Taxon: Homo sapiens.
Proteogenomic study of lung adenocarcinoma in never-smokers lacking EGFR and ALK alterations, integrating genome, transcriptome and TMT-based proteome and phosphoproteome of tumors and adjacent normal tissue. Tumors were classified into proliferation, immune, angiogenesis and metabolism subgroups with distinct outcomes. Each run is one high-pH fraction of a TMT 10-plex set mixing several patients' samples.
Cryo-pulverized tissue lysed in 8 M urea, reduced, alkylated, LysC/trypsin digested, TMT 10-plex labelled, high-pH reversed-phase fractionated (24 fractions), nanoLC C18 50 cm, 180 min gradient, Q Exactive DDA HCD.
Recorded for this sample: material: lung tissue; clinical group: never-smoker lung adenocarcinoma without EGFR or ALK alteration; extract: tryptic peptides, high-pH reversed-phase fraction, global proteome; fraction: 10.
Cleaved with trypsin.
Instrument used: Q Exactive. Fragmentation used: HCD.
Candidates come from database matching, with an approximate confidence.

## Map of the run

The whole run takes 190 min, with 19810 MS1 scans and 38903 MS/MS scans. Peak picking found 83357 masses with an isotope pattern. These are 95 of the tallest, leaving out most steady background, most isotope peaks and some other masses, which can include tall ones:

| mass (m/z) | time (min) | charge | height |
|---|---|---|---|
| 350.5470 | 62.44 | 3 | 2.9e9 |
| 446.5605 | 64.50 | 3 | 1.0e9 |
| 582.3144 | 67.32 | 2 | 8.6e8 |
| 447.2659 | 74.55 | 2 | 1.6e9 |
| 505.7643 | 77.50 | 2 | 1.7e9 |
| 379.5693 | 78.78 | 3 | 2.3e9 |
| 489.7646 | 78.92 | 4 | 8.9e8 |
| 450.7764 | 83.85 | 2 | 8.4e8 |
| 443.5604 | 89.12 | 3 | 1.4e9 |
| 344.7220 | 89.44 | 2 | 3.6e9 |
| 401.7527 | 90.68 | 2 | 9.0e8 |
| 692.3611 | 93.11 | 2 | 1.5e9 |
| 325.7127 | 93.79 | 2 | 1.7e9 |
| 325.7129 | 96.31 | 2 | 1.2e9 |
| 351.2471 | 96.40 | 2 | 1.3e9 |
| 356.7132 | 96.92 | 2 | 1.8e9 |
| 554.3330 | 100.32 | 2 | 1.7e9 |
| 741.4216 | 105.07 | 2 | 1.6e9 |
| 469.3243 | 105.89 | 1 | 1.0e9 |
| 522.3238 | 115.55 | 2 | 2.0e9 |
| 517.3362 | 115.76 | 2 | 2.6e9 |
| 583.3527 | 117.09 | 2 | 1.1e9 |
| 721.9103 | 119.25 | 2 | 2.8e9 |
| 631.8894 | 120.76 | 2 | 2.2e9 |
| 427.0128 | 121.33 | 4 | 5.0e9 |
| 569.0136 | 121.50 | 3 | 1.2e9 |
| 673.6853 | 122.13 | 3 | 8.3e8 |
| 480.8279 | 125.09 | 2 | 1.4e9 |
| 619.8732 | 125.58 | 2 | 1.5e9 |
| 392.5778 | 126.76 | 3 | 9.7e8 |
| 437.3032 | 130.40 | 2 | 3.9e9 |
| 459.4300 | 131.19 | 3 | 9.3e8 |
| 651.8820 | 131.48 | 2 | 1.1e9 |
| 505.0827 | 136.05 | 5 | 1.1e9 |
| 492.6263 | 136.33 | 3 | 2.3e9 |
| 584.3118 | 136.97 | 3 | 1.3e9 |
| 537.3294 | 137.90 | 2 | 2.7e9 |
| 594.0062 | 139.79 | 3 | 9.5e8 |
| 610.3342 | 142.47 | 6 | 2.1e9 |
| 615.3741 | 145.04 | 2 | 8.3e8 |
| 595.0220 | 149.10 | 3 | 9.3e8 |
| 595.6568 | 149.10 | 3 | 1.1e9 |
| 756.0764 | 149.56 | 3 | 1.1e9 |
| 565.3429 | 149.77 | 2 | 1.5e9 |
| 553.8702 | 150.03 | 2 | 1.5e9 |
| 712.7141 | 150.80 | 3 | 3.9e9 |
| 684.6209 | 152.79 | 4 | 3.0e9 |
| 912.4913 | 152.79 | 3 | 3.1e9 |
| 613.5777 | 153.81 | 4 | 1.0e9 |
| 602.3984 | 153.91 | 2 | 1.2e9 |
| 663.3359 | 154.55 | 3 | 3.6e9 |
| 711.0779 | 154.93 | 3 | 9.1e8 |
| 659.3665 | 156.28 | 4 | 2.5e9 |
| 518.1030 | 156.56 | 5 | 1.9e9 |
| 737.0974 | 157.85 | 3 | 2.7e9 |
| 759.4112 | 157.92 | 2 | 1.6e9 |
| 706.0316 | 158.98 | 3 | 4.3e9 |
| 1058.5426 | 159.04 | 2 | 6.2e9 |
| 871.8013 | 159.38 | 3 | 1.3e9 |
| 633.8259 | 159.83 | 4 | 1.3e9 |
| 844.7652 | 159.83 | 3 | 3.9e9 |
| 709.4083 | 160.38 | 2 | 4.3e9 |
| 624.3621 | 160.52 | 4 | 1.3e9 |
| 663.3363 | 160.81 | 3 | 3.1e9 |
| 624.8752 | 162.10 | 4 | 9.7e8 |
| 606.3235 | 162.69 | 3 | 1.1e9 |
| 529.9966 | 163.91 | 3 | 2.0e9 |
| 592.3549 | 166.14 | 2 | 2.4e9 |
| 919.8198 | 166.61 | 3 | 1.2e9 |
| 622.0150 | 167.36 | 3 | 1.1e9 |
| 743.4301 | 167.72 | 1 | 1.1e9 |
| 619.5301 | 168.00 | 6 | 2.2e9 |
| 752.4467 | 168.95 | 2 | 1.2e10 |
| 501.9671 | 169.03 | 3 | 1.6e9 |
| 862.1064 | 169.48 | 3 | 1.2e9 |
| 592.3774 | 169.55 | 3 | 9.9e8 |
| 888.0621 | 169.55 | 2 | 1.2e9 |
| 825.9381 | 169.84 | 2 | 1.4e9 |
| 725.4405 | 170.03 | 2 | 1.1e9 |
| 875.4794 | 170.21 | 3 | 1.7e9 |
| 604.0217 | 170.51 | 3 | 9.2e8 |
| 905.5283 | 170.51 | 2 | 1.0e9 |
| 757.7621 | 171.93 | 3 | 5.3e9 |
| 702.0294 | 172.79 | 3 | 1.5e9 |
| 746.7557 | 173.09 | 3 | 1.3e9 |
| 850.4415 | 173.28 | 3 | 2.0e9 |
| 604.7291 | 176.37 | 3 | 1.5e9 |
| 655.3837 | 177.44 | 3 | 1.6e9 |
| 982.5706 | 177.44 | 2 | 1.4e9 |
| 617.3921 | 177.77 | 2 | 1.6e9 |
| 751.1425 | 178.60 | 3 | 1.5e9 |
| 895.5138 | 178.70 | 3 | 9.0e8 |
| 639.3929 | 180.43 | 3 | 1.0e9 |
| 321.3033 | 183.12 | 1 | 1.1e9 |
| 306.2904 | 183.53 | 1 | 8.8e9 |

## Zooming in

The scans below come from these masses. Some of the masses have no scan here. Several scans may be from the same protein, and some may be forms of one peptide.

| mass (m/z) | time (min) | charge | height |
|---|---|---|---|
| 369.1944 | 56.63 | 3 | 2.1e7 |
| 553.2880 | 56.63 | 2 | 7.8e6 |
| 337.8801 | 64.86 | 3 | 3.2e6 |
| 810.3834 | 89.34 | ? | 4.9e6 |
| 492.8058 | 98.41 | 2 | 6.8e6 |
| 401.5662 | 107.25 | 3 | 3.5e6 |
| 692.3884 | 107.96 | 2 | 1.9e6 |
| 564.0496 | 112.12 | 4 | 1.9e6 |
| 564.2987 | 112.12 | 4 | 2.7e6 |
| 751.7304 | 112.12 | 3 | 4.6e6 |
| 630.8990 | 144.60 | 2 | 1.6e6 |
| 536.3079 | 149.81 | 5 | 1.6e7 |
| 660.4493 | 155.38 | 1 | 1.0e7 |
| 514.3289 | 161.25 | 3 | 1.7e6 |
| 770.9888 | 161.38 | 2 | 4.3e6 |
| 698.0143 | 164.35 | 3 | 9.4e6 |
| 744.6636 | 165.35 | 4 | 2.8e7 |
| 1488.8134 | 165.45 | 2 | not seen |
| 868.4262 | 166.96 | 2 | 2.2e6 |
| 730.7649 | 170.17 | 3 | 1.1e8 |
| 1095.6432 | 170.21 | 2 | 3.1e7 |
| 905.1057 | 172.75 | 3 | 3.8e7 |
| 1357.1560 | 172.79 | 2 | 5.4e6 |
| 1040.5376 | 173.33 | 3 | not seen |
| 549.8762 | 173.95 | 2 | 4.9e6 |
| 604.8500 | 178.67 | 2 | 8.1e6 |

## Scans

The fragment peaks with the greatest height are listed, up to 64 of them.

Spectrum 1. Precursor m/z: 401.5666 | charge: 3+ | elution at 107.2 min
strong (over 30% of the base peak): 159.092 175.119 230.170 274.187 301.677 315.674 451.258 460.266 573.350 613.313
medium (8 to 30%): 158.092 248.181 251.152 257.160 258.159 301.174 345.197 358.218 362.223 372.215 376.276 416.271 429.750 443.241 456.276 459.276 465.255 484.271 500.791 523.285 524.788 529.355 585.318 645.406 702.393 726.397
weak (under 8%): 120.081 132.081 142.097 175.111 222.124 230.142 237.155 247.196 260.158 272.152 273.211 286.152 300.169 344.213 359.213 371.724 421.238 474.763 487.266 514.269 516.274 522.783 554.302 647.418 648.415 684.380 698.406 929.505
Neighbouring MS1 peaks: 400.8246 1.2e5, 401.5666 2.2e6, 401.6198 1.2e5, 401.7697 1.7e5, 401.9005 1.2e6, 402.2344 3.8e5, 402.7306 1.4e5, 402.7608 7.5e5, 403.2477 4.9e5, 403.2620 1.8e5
Sequence: [TMT6plex]-DRELWVR
Certainty: 0.99
From: Growth arrest-specific protein 7 (GAS7, O60861)
Matched peaks:
- 175.119: y_1
- 460.266: y_3
- 159.092: imm W
- 274.187: y_2
- 613.313: b_3-NH3
- 230.170: tag ion
- 573.350: y_4
- 315.674: b_3++
- 429.750: y_6++
- 484.271: b_2-NH3
- 465.255: b_5++
- 345.197: b_1
- 585.318: internal RELW
- 251.152: b_2++
- 158.092: y_1-NH3
- 372.215: b_4++
- 257.160: y_2-NH3
- 702.393: y_5
- 726.397: b_4-NH3
- 443.241: y_3-NH3
- 684.380: y_5-H2O
- 300.169: internal LW
- 222.124: y_3-NH3++
- 929.505: b_5
- 286.152: internal RE
- 421.238: y_6-NH3++

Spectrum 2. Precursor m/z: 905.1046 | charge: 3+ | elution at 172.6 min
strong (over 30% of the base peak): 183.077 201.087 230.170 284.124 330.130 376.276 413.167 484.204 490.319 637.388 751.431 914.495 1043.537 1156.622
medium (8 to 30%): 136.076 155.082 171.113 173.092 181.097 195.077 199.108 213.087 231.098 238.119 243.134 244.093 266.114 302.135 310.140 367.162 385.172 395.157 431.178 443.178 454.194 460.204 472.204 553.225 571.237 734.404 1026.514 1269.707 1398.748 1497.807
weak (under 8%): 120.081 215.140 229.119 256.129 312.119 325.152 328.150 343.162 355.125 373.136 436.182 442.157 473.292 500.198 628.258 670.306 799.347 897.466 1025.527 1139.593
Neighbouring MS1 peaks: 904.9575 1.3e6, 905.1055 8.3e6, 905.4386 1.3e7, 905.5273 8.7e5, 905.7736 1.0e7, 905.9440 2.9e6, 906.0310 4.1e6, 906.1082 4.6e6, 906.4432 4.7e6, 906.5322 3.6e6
Sequence: [Acetyl]-SAETASGPTEDQVEILEYNFNK[TMT6plex]
Certainty: 0.99
From: Homeodomain-only protein (HOPX, Q9BPY8)
Matched peaks:
- 413.167: b_4-H2O
- 230.170: tag ion
- 183.077: b_2-H2O
- 490.319: y_2
- 201.087: b_2
- 751.431: y_4
- 637.388: y_3
- 376.276: y_1
- 914.495: y_5
- 330.130: b_3
- 484.204: b_5-H2O
- 1043.537: y_6
- 1156.622: y_7
- 431.178: b_4
- 213.087: internal ET-H2O
- 443.178: internal PTED
- 1398.748: y_9
- 571.237: b_6-H2O
- 302.135: a_3
- 244.093: internal DQ
- 1269.707: y_8
- 238.119: internal GPT-H2O
- 472.204: internal EDQV
- 243.134: internal EI
- 231.098: internal ET
- 385.172: internal GPTE
- 171.113: internal PT-CO
- 173.092: a_2
- 136.076: imm Y
- 181.097: internal PT-H2O
- 1497.807: y_10
- 199.108: internal PT
- 734.404: y_4-NH3
- 1026.514: y_6-NH3
- 310.140: internal PTE-H2O
- 155.082: internal GP
- 312.119: b_3-H2O
- 897.466: y_5-NH3
- 473.292: y_2-NH3
- 256.129: internal GPT
- 328.150: internal PTE
- 628.258: b_7-H2O
- 343.162: internal DQV
- 229.119: internal VE
- 1025.527: y_6-H2O
- 1139.593: y_7-NH3
- 120.081: imm F
- 670.306: internal PTEDQV
- 215.140: internal EI-CO
- 373.136: internal EDQ
- 355.125: internal EDQ-H2O

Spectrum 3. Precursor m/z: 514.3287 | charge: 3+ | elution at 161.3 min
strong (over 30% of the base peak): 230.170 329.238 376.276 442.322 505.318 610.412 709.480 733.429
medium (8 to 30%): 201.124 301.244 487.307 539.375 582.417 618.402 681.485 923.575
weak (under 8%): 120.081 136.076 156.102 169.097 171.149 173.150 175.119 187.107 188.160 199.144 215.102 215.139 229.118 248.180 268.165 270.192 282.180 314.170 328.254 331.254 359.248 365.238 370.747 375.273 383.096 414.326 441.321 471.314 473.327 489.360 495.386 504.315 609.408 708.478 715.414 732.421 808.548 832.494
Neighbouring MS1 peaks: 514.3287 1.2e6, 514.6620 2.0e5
Sequence: [TMT6plex]-VLPAVVDIEK[TMT6plex]
Certainty: 0.99
From: Very large A-kinase anchor protein (CRYBG3, Q68DQ2)
Matched peaks:
- 610.412: b_4
- 505.318: y_2
- 442.322: b_2
- 376.276: y_1
- 709.480: b_5
- 230.170: tag ion
- 329.238: b_1
- 733.429: y_4
- 582.417: a_4
- 618.402: y_3
- 681.485: a_5
- 201.124: internal DI-CO
- 301.244: a_1
- 923.575: b_7
- 539.375: b_3
- 487.307: y_2-H2O
- 215.102: internal VD
- 414.326: a_2
- 832.494: y_5
- 169.097: internal PA
- 359.248: y_1-NH3
- 808.548: b_6
- 171.149: internal VV-CO
- 314.170: internal VVD
- 282.180: internal LPA
- 268.165: internal PAV
- 187.107: internal VD-CO
- 199.144: internal VV
- 229.118: internal DI
- 715.414: y_4-H2O

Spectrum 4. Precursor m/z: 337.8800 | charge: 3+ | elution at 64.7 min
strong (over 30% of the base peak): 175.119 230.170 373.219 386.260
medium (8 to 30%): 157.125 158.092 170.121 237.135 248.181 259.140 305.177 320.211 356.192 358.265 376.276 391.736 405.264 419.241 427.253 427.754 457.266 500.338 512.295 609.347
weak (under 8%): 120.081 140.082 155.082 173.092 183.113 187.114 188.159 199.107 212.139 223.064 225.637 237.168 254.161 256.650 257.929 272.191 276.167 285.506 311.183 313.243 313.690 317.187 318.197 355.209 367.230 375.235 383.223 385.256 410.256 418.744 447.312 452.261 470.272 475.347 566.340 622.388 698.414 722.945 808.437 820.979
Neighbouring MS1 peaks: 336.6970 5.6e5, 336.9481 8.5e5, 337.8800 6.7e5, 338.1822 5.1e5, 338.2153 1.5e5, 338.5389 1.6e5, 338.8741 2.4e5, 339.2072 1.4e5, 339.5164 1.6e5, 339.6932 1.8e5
Sequence: [TMT6plex]-GVRPPTR
Certainty: 0.35
Matched peaks:
- 386.260: b_2
- 373.219: y_3
- 230.170: tag ion
- 175.119: y_1
- 609.347: y_5-NH3
- 358.265: a_2
- 305.177: y_5-NH3++
- 320.211: b_4++
- 158.092: y_1-NH3
- 259.140: y_2-NH3
- 356.192: y_3-NH3
- 276.167: y_2
- 355.209: y_3-H2O
- 470.272: y_4
- 313.690: y_5++
- 410.256: b_6-H2O++
- 622.388: b_4-NH3
- 187.114: y_3++
- 452.261: y_4-H2O
- 254.161: internal RP
- 199.107: internal PT

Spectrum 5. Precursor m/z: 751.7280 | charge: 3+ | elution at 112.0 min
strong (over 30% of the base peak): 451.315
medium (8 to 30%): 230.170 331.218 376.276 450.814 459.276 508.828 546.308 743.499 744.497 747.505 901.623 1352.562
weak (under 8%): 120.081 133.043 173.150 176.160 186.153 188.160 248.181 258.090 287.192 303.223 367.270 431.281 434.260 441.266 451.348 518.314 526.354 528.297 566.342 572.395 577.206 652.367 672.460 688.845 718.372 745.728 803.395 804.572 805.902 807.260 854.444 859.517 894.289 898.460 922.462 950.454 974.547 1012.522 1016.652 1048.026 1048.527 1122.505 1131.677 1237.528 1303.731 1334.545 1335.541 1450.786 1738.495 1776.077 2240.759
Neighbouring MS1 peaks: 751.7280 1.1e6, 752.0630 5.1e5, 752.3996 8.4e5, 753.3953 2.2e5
Sequence: [TMT6plex]-TQSPC[Carbamidomethyl]FGDDDPAK[TMT6plex]K[TMT6plex]
Certainty: 0.99
From: Secernin-1 (SCRN1, Q12765)
Matched peaks:
- 451.315: y_4++
- 230.170: tag ion
- 1352.562: b_10
- 546.308: b_3
- 459.276: b_2
- 901.623: y_4
- 508.828: y_5++
- 331.218: b_1
- 376.276: y_1
- 854.444: y_11++
- 1237.528: b_9
- 518.314: a_3
- 803.395: b_5
- 566.342: y_6++
- 303.223: a_1
- 1122.505: b_8
- 431.281: a_2
- 745.728: prec-H2O+++
- 258.090: internal PC[Carbamidomethyl]
- 528.297: b_3-H2O
- 120.081: imm F
- 1335.541: b_10-NH3
- 922.462: a_6
- 133.043: imm C(cam)
- 1334.545: b_10-H2O
- 1450.786: y_9
- 577.206: internal PC[Carbamidomethyl]FGD
- 950.454: b_6
- 441.266: b_2-H2O
- 1016.652: y_5
- 652.367: y_8++
- 367.270: y_2++
- 1303.731: y_8
- 526.354: internal PAK[TMT6plex]
- 804.572: y_3
- 1131.677: y_6

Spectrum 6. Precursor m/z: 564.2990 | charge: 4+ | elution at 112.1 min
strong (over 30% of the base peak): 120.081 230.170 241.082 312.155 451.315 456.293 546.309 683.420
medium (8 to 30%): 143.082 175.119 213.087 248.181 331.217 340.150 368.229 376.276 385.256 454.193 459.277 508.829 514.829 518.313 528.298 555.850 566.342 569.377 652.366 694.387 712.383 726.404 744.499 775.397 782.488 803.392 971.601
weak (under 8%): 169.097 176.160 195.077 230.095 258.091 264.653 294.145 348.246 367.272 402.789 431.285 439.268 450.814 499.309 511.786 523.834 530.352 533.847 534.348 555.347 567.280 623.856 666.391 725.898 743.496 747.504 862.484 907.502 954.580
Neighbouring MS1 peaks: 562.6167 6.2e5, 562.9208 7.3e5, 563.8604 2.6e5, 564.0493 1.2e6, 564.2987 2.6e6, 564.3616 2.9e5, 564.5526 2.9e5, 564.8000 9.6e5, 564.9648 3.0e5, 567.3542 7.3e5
Sequence: [TMT6plex]-TQSPC[Carbamidomethyl]FGDDDPAK[TMT6plex]K[TMT6plex] at M+1
Certainty: 0.99
From: Secernin-1 (SCRN1, Q12765)
Matched peaks:
- 451.315: y_4++
- 546.309: b_3
- 230.170: tag ion
- 120.081: imm F
- 459.277: b_2
- 376.276: y_1
- 528.298: b_3-H2O
- 518.313: a_3
- 652.366: y_8++
- 803.392: b_5
- 508.829: y_5++
- 331.217: b_1
- 566.342: y_6++
- 775.397: a_5
- 726.404: y_9++ isotope
- 725.898: y_9++
- 402.789: y_3++
- 623.856: y_7++
- 431.285: a_2
- 367.272: y_2++

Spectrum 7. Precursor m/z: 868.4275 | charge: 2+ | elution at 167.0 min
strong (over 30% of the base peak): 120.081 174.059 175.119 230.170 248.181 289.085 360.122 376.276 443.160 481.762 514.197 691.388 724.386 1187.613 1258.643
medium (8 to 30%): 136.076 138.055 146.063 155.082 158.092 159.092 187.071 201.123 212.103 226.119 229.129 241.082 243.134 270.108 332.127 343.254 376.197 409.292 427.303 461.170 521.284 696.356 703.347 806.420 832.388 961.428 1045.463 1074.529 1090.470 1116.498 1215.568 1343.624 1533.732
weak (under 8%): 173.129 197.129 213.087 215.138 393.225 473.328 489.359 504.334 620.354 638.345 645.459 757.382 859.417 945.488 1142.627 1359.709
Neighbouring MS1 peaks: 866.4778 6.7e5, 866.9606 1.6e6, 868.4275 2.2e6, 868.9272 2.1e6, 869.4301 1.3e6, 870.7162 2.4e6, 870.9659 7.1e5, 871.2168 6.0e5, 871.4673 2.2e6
Sequence: [Acetyl]-MDATALERDAVQFAR
Certainty: 0.99
From: Calpain-7 (CAPN7, Q9Y6W3)
Matched peaks:
- 175.119: y_1
- 120.081: imm F
- 724.386: y_13++
- 691.388: y_6
- 289.085: b_2
- 443.160: b_4-H2O
- 360.122: b_3
- 1187.613: y_10-NH3
- 514.197: b_5-H2O
- 481.762: y_8++
- 174.059: b_1
- 1258.643: y_11-NH3
- 1045.463: b_9
- 806.420: y_7
- 1074.529: y_9-NH3
- 461.170: b_4
- 1116.498: b_10
- 158.092: y_1-NH3
- 1215.568: b_11
- 229.129: y_2-NH3
- 146.063: a_1
- 332.127: a_3
- 1343.624: b_12
- 376.197: y_3-NH3
- 243.134: internal LE
- 521.284: y_4
- 187.071: internal DA
- 638.345: y_11++
- 945.488: y_8-NH3
- 859.417: prec-H2O++
- 1359.709: y_12-NH3
- 620.354: y_5
- 393.225: y_3
- 215.138: internal LE-CO

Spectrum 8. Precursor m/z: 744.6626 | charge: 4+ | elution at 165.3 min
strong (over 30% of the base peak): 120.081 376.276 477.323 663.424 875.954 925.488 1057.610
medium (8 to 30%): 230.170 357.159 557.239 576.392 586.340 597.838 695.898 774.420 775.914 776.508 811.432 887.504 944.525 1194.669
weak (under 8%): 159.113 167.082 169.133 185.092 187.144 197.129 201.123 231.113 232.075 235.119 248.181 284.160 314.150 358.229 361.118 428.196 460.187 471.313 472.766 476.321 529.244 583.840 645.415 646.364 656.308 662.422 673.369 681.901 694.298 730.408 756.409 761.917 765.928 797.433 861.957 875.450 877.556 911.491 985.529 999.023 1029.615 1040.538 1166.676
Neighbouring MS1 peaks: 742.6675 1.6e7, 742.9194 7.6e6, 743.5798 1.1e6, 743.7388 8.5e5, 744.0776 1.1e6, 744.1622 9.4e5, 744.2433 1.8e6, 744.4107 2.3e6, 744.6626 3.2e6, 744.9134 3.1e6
Sequence: [TMT6plex]-QLDSTIGIHPVC[Carbamidomethyl]AEVFTTLSVTK[TMT6plex] at M+1
Certainty: 0.99
From: Thioredoxin reductase 1, cytoplasmic (TXNRD1, Q16881)
Matched peaks:
- 477.323: y_2
- 875.954: b_14++
- 663.424: y_4
- 376.276: y_1
- 120.081: imm F
- 925.488: b_15++
- 1057.610: b_8
- 576.392: y_3
- 1194.669: b_9
- 944.525: b_7
- 597.838: b_9++
- 230.170: tag ion
- 775.914: b_12++
- 811.432: b_13++
- 586.340: b_3
- 557.239: internal PVC[Carbamidomethyl]AE
- 695.898: b_11++
- 774.420: b_5
- 357.159: internal PVC[Carbamidomethyl]
- 776.508: y_5
- 887.504: b_6
- 361.118: internal C[Carbamidomethyl]AE
- 358.229: b_1
- 999.023: b_16++
- 656.308: internal PVC[Carbamidomethyl]AEV
- 428.196: internal PVC[Carbamidomethyl]A
- 1029.615: a_8
- 1040.538: b_17-H2O++
- 646.364: b_10++
- 756.409: b_5-H2O
- 645.415: y_4-H2O
- 471.313: b_2
- 673.369: b_4
- 1166.676: a_9
- 877.556: y_6
- 169.133: internal PV-CO
- 201.123: internal LS
- 197.129: internal PV
- 460.187: internal VC[Carbamidomethyl]AE
- 235.119: internal HP
- 232.075: internal C[Carbamidomethyl]A

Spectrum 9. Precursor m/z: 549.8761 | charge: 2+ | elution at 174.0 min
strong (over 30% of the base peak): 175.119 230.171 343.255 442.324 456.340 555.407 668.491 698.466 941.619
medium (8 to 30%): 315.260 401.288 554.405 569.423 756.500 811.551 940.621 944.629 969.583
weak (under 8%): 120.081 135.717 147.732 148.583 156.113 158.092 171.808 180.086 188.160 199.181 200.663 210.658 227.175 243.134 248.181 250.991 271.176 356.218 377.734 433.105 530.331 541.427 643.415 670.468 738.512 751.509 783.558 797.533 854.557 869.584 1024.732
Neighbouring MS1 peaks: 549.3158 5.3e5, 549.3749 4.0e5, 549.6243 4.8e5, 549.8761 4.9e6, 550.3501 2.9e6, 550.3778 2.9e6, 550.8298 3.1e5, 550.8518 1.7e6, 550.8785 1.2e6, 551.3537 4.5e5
Sequence: [TMT6plex]-LLIELIR
Certainty: 0.80
Next best: [TMT6plex]-LLIELLR (prob. 0.20)
From: Bromodomain and PHD finger-containing protein 3 (BRPF3, Q9ULD4) (or a close relative)
Matched peaks for the first candidate:
- 698.466: b_4
- 230.171: tag ion
- 175.119: y_1
- 343.255: b_1
- 456.340: b_2
- 401.288: y_3
- 315.260: a_1
- 811.551: b_5
- 569.423: b_3
- 756.500: y_6
- 670.468: a_4
- 243.134: internal IE
- 356.218: internal LIE
- 158.092: y_1-NH3
- 783.558: a_5
- 199.181: internal LI-CO
- 643.415: y_5
- 271.176: y_2-NH3
- 227.175: internal LI
- 530.331: y_4
- 541.427: a_3

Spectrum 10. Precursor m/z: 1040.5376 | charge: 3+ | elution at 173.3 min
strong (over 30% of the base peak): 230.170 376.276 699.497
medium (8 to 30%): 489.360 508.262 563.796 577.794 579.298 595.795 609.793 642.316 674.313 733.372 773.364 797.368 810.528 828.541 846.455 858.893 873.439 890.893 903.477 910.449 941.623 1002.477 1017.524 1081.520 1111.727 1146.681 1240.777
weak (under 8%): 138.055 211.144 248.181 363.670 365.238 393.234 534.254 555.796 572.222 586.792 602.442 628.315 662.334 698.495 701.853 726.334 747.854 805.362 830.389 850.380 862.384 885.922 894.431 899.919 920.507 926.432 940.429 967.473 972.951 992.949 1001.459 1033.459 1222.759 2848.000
Sequence: [TMT6plex]-YDAM[Oxidation]ALGNHEFDNGVEGLIEPLLK[TMT6plex]
Certainty: 0.99
From: 5'-nucleotidase (NT5E, P21589)
Matched peaks:
- 699.497: y_4
- 376.276: y_1
- 230.170: tag ion
- 489.360: y_2
- 508.262: b_2
- 828.541: y_5
- 1017.524: b_8-CH4SO
- 733.372: b_5-CH4SO
- 1081.520: b_8
- 674.313: b_10++
- 941.623: y_6
- 810.528: y_5-H2O
- 890.893: b_14++
- 846.455: b_6-CH4SO
- 609.793: b_9++
- 1111.727: y_8
- 797.368: b_5
- 1240.777: y_9
- 910.449: b_6
- 903.477: b_7-CH4SO
- 579.298: b_3
- 662.334: b_4-CH4SO
- 365.238: a_1
- 805.362: b_12++
- 940.429: b_15++
- 726.334: b_4
- 211.144: internal PL
- 1222.759: y_9-H2O
- 747.854: b_11++
- 1033.459: b_17++
- 393.234: b_1
- 967.473: b_7
- 862.384: b_13++
- 602.442: y_3

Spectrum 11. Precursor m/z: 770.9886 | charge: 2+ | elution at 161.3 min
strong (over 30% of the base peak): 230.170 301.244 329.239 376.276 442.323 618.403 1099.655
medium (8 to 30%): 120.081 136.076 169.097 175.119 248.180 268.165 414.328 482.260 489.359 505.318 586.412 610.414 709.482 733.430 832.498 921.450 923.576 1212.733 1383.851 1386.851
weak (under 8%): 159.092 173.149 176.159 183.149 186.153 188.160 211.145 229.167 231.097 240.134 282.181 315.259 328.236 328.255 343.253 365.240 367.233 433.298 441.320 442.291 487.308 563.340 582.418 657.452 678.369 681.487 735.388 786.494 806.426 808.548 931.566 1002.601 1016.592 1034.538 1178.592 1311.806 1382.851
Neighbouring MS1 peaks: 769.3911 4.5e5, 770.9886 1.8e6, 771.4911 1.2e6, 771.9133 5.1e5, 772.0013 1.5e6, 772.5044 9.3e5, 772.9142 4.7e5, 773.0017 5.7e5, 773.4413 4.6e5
Same neutral mass as scan 3, at another charge and at about the same time. Shared peaks include scan 3's b_5, b_6, b_7, y_1, y_2, y_3, y_4 and y_5.
Sequence: [TMT6plex]-VLPAVVDIEK[TMT6plex]
Certainty: 0.99
From: Very large A-kinase anchor protein (CRYBG3, Q68DQ2)
Matched peaks:
- 230.170: tag ion
- 329.239: b_1
- 442.323: b_2
- 376.276: y_1
- 301.244: a_1
- 1099.655: y_8
- 618.403: y_3
- 505.318: y_2
- 733.430: y_4
- 832.498: y_5
- 610.414: b_4
- 923.576: b_7
- 414.328: a_2
- 709.482: b_5
- 1212.733: y_9
- 169.097: internal PA
- 482.260: internal PAVVD
- 268.165: internal PAV
- 931.566: y_6
- 1002.601: y_7
- 183.149: internal LP-CO
- 808.548: b_6
- 282.181: internal LPA
- 681.487: a_5
- 367.233: internal PAVV
- 211.145: internal LP
- 487.308: y_2-H2O
- 582.418: a_4

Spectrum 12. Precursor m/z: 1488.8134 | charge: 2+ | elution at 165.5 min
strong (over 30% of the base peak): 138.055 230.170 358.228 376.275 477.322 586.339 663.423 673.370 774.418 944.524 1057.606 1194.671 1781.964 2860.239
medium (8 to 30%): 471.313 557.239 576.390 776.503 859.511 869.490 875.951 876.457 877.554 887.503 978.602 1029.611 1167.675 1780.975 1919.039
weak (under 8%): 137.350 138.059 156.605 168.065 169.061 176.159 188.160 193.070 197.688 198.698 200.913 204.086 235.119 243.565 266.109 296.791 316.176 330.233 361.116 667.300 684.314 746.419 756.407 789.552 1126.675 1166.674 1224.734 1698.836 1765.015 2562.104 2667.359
Sequence: [TMT6plex]-QLDSTIGIHPVC[Carbamidomethyl]AEVFTTLSVTK[TMT6plex] at M+2
Certainty: 0.90
From: Thioredoxin reductase 1, cytoplasmic (TXNRD1, Q16881)
Matched peaks:
- 944.524: b_7
- 586.339: b_3
- 1057.606: b_8
- 230.170: tag ion
- 774.418: b_5
- 477.322: y_2
- 358.228: b_1
- 376.275: y_1
- 1781.964: y_14 isotope
- 663.423: y_4
- 1194.671: b_9
- 673.370: b_4
- 887.503: b_6
- 557.239: internal PVC[Carbamidomethyl]AE
- 978.602: y_7
- 776.503: y_5
- 1780.975: y_14
- 471.313: b_2
- 876.457: b_14++ isotope
- 576.390: y_3
- 1029.611: a_8
- 1167.675: a_9 isotope
- 877.554: y_6
- 869.490: b_6-H2O
- 859.511: a_6
- 875.951: b_14++
- 1166.674: a_9
- 756.407: b_5-H2O
- 330.233: a_1
- 1224.734: y_9
- 746.419: a_5
- 361.116: internal C[Carbamidomethyl]AE
- 235.119: internal HP

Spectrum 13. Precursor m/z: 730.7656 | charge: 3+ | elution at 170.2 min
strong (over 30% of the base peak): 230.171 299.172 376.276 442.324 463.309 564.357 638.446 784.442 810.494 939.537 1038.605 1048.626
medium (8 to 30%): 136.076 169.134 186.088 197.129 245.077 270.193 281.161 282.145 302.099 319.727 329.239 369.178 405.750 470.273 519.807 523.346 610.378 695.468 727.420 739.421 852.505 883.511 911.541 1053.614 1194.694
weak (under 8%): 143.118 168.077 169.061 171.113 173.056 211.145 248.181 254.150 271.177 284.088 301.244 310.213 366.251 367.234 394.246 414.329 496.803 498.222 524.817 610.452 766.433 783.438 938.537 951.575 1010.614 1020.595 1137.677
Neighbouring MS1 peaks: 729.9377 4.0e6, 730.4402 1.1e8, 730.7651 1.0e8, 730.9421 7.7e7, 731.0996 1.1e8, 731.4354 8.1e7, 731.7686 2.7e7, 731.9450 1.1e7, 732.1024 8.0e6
Sequence: [TMT6plex]-VLPVGDEVVGIVGYTSK[TMT6plex]
Certainty: 0.99
From: 5'-nucleotidase (NT5E, P21589)
Matched peaks:
- 939.537: b_7
- 784.442: y_5
- 442.324: b_2
- 810.494: b_6
- 463.309: y_2
- 564.357: y_3
- 376.276: y_1
- 638.446: b_4
- 230.171: tag ion
- 1038.605: b_8
- 1194.694: b_10
- 727.420: y_4
- 883.511: y_6
- 329.239: b_1
- 169.134: internal PV-CO
- 197.129: internal PV
- 302.099: internal GDE
- 695.468: b_5
- 136.076: imm Y
- 911.541: a_7
- 1053.614: y_8
- 369.178: internal PVGD
- 245.077: internal DE
- 1137.677: b_9
- 1010.614: a_8
- 310.213: internal LPV
- 498.222: internal PVGDE
- 766.433: y_5-H2O
- 301.244: a_1
- 173.056: internal GD
- 143.118: internal GI-CO
- 1020.595: b_8-H2O
- 284.088: internal GDE-H2O
- 211.145: internal LP
- 367.234: internal LPVG
- 414.329: a_2
- 254.150: internal PVG
- 610.452: a_4
- 171.113: internal GI

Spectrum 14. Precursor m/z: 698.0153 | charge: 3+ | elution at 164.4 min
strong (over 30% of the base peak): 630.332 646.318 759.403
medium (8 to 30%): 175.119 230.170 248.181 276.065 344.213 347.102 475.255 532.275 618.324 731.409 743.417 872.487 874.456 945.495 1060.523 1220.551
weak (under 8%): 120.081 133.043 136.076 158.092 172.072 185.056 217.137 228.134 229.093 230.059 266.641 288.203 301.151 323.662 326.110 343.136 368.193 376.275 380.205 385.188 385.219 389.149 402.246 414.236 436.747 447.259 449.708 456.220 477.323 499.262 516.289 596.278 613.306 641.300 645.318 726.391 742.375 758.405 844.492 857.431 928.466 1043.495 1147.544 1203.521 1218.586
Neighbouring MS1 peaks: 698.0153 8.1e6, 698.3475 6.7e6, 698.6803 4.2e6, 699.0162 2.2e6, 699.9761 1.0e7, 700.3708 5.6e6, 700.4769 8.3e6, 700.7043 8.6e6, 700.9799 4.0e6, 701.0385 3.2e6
Sequence: [TMT6plex]-NMGNLIC[Carbamidomethyl]DAMINNNLR
Certainty: 0.99
From: 5'-nucleotidase (NT5E, P21589)
Matched peaks:
- 646.318: b_4
- 759.403: b_5
- 630.332: y_5
- 743.417: y_6
- 1220.551: y_10
- 872.487: b_6
- 731.409: a_5
- 874.456: y_7
- 945.495: y_8
- 347.102: internal C[Carbamidomethyl]DA
- 276.065: internal C[Carbamidomethyl]D
- 532.275: b_3
- 618.324: a_4
- 175.119: y_1
- 230.170: tag ion
- 1060.523: y_9
- 344.213: b_1
- 475.255: b_2
- 133.043: imm C(cam)
- 516.289: y_4
- 1147.544: b_8
- 229.093: internal NN
- 613.306: y_5-NH3
- 389.149: internal IC[Carbamidomethyl]D
- 288.203: y_2
- 499.262: y_4-NH3
- 402.246: y_3
- 385.219: y_3-NH3
- 447.259: a_2
- 343.136: internal NNN
- 1203.521: y_10-NH3
- 844.492: a_6
- 456.220: internal INNN
- 726.391: y_6-NH3
- 742.375: b_5-NH3
- 228.134: internal NL
- 1218.586: b_9
- 1043.495: y_9-NH3
- 158.092: y_1-NH3
- 857.431: y_7-NH3
- 928.466: y_8-NH3
- 172.072: internal GN

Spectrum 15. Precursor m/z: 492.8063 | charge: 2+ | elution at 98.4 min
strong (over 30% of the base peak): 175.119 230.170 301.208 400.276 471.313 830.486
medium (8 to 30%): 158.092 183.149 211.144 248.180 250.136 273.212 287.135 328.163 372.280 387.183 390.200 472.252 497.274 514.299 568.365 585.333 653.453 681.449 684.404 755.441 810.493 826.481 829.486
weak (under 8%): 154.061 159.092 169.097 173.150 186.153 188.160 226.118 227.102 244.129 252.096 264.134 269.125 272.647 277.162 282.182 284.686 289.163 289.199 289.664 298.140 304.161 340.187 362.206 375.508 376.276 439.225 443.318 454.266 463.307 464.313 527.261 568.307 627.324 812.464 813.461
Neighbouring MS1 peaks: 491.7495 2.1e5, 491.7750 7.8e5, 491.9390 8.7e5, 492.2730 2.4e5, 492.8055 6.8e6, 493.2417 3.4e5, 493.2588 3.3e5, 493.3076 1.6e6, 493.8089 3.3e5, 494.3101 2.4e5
Sequence: [TMT6plex]-AVAPIER
Certainty: 0.99
From: ADP/ATP translocase 2 (SLC25A5, P05141) (or a close relative)
Matched peaks:
- 471.313: b_3
- 175.119: y_1
- 230.170: tag ion
- 301.208: b_1
- 400.276: b_2
- 372.280: a_2
- 497.274: y_4-NH3
- 681.449: b_5
- 273.212: a_1
- 653.453: a_5
- 684.404: y_6
- 514.299: y_4
- 183.149: internal PI-CO
- 158.092: y_1-NH3
- 585.333: y_5
- 287.135: y_2-NH3
- 211.144: internal PI
- 810.493: b_6
- 568.365: b_4
- 340.187: internal PIE
- 282.182: internal API
- 304.161: y_2
- 169.097: internal AP
- 443.318: a_3
- 568.307: y_5-NH3

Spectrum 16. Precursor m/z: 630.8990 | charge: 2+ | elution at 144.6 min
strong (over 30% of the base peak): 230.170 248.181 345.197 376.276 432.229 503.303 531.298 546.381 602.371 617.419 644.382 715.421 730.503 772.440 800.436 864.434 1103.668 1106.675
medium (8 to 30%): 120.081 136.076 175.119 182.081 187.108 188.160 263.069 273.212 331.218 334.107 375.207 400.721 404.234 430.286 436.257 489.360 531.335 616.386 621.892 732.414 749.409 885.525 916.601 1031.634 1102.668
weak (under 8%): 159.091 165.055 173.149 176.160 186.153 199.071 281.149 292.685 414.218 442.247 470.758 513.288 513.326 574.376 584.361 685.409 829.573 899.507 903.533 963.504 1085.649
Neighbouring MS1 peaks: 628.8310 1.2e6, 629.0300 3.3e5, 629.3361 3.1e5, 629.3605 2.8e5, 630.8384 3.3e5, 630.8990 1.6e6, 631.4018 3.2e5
Sequence: [TMT6plex]-DSVLAGLK[TMT6plex]
Certainty: 0.99
From: eEF1A lysine and N-terminal methyltransferase (METTL13, Q8N6R0)
Matched peaks:
- 230.170: tag ion
- 376.276: y_1
- 531.298: b_3
- 644.382: b_4
- 432.229: b_2
- 546.381: y_3
- 617.419: y_4
- 345.197: b_1
- 730.503: y_5
- 715.421: b_5
- 772.440: b_6
- 503.303: a_3
- 916.601: y_7
- 489.360: y_2
- 885.525: b_7
- 404.234: a_2
- 187.108: internal SV
- 616.386: a_4
- 621.892: prec-H2O++
- 829.573: y_6
- 513.288: b_3-H2O
- 414.218: b_2-H2O

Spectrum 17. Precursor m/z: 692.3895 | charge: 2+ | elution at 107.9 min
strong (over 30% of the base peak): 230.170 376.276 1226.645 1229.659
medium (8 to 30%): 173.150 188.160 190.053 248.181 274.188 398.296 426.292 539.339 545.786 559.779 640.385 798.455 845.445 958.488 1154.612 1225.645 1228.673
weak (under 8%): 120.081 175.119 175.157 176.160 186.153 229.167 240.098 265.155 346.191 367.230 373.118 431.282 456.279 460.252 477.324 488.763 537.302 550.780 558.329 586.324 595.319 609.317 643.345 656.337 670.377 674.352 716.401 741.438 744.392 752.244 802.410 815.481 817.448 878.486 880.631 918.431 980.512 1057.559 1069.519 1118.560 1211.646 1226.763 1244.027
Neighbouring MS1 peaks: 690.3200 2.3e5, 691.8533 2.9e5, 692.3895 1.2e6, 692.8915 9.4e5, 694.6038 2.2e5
Sequence: [TMT6plex]-PVC[Carbamidomethyl]GTTYK[TMT6plex]
Certainty: 0.99
From: Caprin-1 (CAPRIN1, Q14444)
Matched peaks:
- 230.170: tag ion
- 376.276: y_1
- 958.488: y_6
- 398.296: a_2
- 426.292: b_2
- 539.339: y_2
- 798.455: y_5
- 640.385: y_3
- 845.445: b_6
- 1057.559: y_7
- 643.345: b_4
- 741.438: y_4
- 586.324: b_3
- 558.329: a_3
- 716.401: a_5
- 744.392: b_5
- 817.448: a_6

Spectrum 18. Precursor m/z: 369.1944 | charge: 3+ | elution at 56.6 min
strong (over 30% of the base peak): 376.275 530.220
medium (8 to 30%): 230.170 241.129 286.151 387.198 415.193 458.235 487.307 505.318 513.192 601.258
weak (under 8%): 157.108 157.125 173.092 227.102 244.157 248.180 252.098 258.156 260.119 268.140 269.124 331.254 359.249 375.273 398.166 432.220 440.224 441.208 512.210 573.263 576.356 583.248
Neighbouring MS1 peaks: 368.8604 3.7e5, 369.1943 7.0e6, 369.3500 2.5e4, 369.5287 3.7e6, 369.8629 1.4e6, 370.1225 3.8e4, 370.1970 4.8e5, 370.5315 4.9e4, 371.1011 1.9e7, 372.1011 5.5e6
Sequence: REEDAEK[TMT6plex]
Certainty: 0.99
From: Splicing factor U2AF 35 kDa subunit (U2AF1, Q01081)
Matched peaks:
- 530.220: b_4
- 376.275: y_1
- 487.307: y_2-H2O
- 505.318: y_2
- 415.193: b_3
- 286.151: b_2
- 387.198: a_3
- 230.170: tag ion
- 601.258: b_5
- 513.192: b_4-NH3
- 269.124: b_2-NH3
- 244.157: y_2-H2O++
- 398.166: b_3-NH3
- 583.248: b_5-H2O
- 573.263: a_5
- 268.140: b_2-H2O
- 512.210: b_4-H2O
- 258.156: a_2
- 576.356: y_3
- 359.249: y_1-NH3

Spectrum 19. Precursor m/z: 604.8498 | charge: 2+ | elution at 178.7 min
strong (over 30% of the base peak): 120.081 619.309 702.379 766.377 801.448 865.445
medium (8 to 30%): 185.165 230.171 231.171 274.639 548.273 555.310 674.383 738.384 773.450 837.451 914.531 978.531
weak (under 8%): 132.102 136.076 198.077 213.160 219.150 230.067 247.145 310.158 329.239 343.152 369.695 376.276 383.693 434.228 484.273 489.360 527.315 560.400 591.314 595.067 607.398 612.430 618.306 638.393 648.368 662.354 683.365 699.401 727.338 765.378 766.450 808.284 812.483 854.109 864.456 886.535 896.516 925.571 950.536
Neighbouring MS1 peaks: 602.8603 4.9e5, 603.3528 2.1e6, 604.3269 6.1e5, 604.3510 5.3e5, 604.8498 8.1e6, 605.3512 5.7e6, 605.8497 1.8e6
Sequence: [TMT6plex]-GM[Oxidation]GGAFVLVL
Certainty: 0.99
From: ADP/ATP translocase 2 (SLC25A5, P05141) (or a close relative)
Matched peaks:
- 766.377: b_6
- 619.309: b_5
- 865.445: b_7
- 120.081: imm F
- 702.379: b_6-CH4SO
- 801.448: b_7-CH4SO
- 555.310: b_5-CH4SO
- 738.384: a_6
- 914.531: b_8-CH4SO
- 837.451: a_7
- 231.171: y_2
- 548.273: b_4
- 230.171: tag ion
- 978.531: b_8
- 591.314: a_5
- 219.150: internal FV-CO
- 484.273: b_4-CH4SO
- 213.160: y_2-H2O
- 950.536: a_8
- 132.102: y_1
- 434.228: b_2
- 247.145: internal FV

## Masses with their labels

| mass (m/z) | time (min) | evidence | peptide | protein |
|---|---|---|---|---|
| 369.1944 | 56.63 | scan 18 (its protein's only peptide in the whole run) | REEDAEK[TMT6plex] | U2AF1 (rests on one peptide) |
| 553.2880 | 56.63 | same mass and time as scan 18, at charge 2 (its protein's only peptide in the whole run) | REEDAEK[TMT6plex] | U2AF1 (rests on one peptide) |
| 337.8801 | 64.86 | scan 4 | [TMT6plex]-GVRPPTR (only a guess) | - |
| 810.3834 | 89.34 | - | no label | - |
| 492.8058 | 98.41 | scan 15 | [TMT6plex]-AVAPIER | SLC25A5 (or a close relative) |
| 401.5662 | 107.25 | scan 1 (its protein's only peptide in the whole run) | [TMT6plex]-DRELWVR | GAS7 (rests on one peptide) |
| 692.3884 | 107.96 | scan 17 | [TMT6plex]-PVC[Carbamidomethyl]GTTYK[TMT6plex] | CAPRIN1 |
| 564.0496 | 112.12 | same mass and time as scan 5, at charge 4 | [TMT6plex]-TQSPC[Carbamidomethyl]FGDDDPAK[TMT6plex]K[TMT6plex] | SCRN1 |
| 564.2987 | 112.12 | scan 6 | [TMT6plex]-TQSPC[Carbamidomethyl]FGDDDPAK[TMT6plex]K[TMT6plex] at M+1 | SCRN1 |
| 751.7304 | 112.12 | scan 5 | [TMT6plex]-TQSPC[Carbamidomethyl]FGDDDPAK[TMT6plex]K[TMT6plex] | SCRN1 |
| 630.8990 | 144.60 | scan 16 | [TMT6plex]-DSVLAGLK[TMT6plex] | METTL13 |
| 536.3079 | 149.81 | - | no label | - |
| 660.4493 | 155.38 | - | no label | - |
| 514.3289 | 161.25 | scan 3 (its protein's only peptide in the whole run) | [TMT6plex]-VLPAVVDIEK[TMT6plex] | CRYBG3 (rests on one peptide) |
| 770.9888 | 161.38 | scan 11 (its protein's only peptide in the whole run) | [TMT6plex]-VLPAVVDIEK[TMT6plex] | CRYBG3 (rests on one peptide) |
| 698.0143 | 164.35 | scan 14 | [TMT6plex]-NMGNLIC[Carbamidomethyl]DAMINNNLR | NT5E |
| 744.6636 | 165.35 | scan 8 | [TMT6plex]-QLDSTIGIHPVC[Carbamidomethyl]AEVFTTLSVTK[TMT6plex] at M+1 | TXNRD1 |
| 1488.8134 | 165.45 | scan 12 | [TMT6plex]-QLDSTIGIHPVC[Carbamidomethyl]AEVFTTLSVTK[TMT6plex] at M+2 | TXNRD1 |
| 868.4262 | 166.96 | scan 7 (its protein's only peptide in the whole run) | [Acetyl]-MDATALERDAVQFAR | CAPN7 (rests on one peptide) |
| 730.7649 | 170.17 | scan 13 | [TMT6plex]-VLPVGDEVVGIVGYTSK[TMT6plex] | NT5E |
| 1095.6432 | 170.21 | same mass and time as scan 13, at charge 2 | [TMT6plex]-VLPVGDEVVGIVGYTSK[TMT6plex] | NT5E |
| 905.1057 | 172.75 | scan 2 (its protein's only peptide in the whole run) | [Acetyl]-SAETASGPTEDQVEILEYNFNK[TMT6plex] | HOPX (rests on one peptide) |
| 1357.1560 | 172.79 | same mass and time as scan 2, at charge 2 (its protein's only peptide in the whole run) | [Acetyl]-SAETASGPTEDQVEILEYNFNK[TMT6plex] | HOPX (rests on one peptide) |
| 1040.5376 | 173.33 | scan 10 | [TMT6plex]-YDAM[Oxidation]ALGNHEFDNGVEGLIEPLLK[TMT6plex] | NT5E |
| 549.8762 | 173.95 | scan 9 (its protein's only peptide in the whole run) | [TMT6plex]-LLIELIR (I or L uncertain) | BRPF3 (or a close relative) (rests on one peptide) |
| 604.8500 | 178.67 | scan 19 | [TMT6plex]-GM[Oxidation]GGAFVLVL | SLC25A5 (or a close relative) |

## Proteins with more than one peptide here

- Scans 10, 13 and 14: 3 peptides of 5'-nucleotidase (NT5E, P21589). These scans cover residues 110-133, 163-179 and 359-374 of its 574 residues.
- Scans 15 and 19: 2 peptides of ADP/ATP translocase 2 (SLC25A5, P05141). These scans cover residues 25-31 and 281-290 of its 298 residues. Each could also come from a close relative.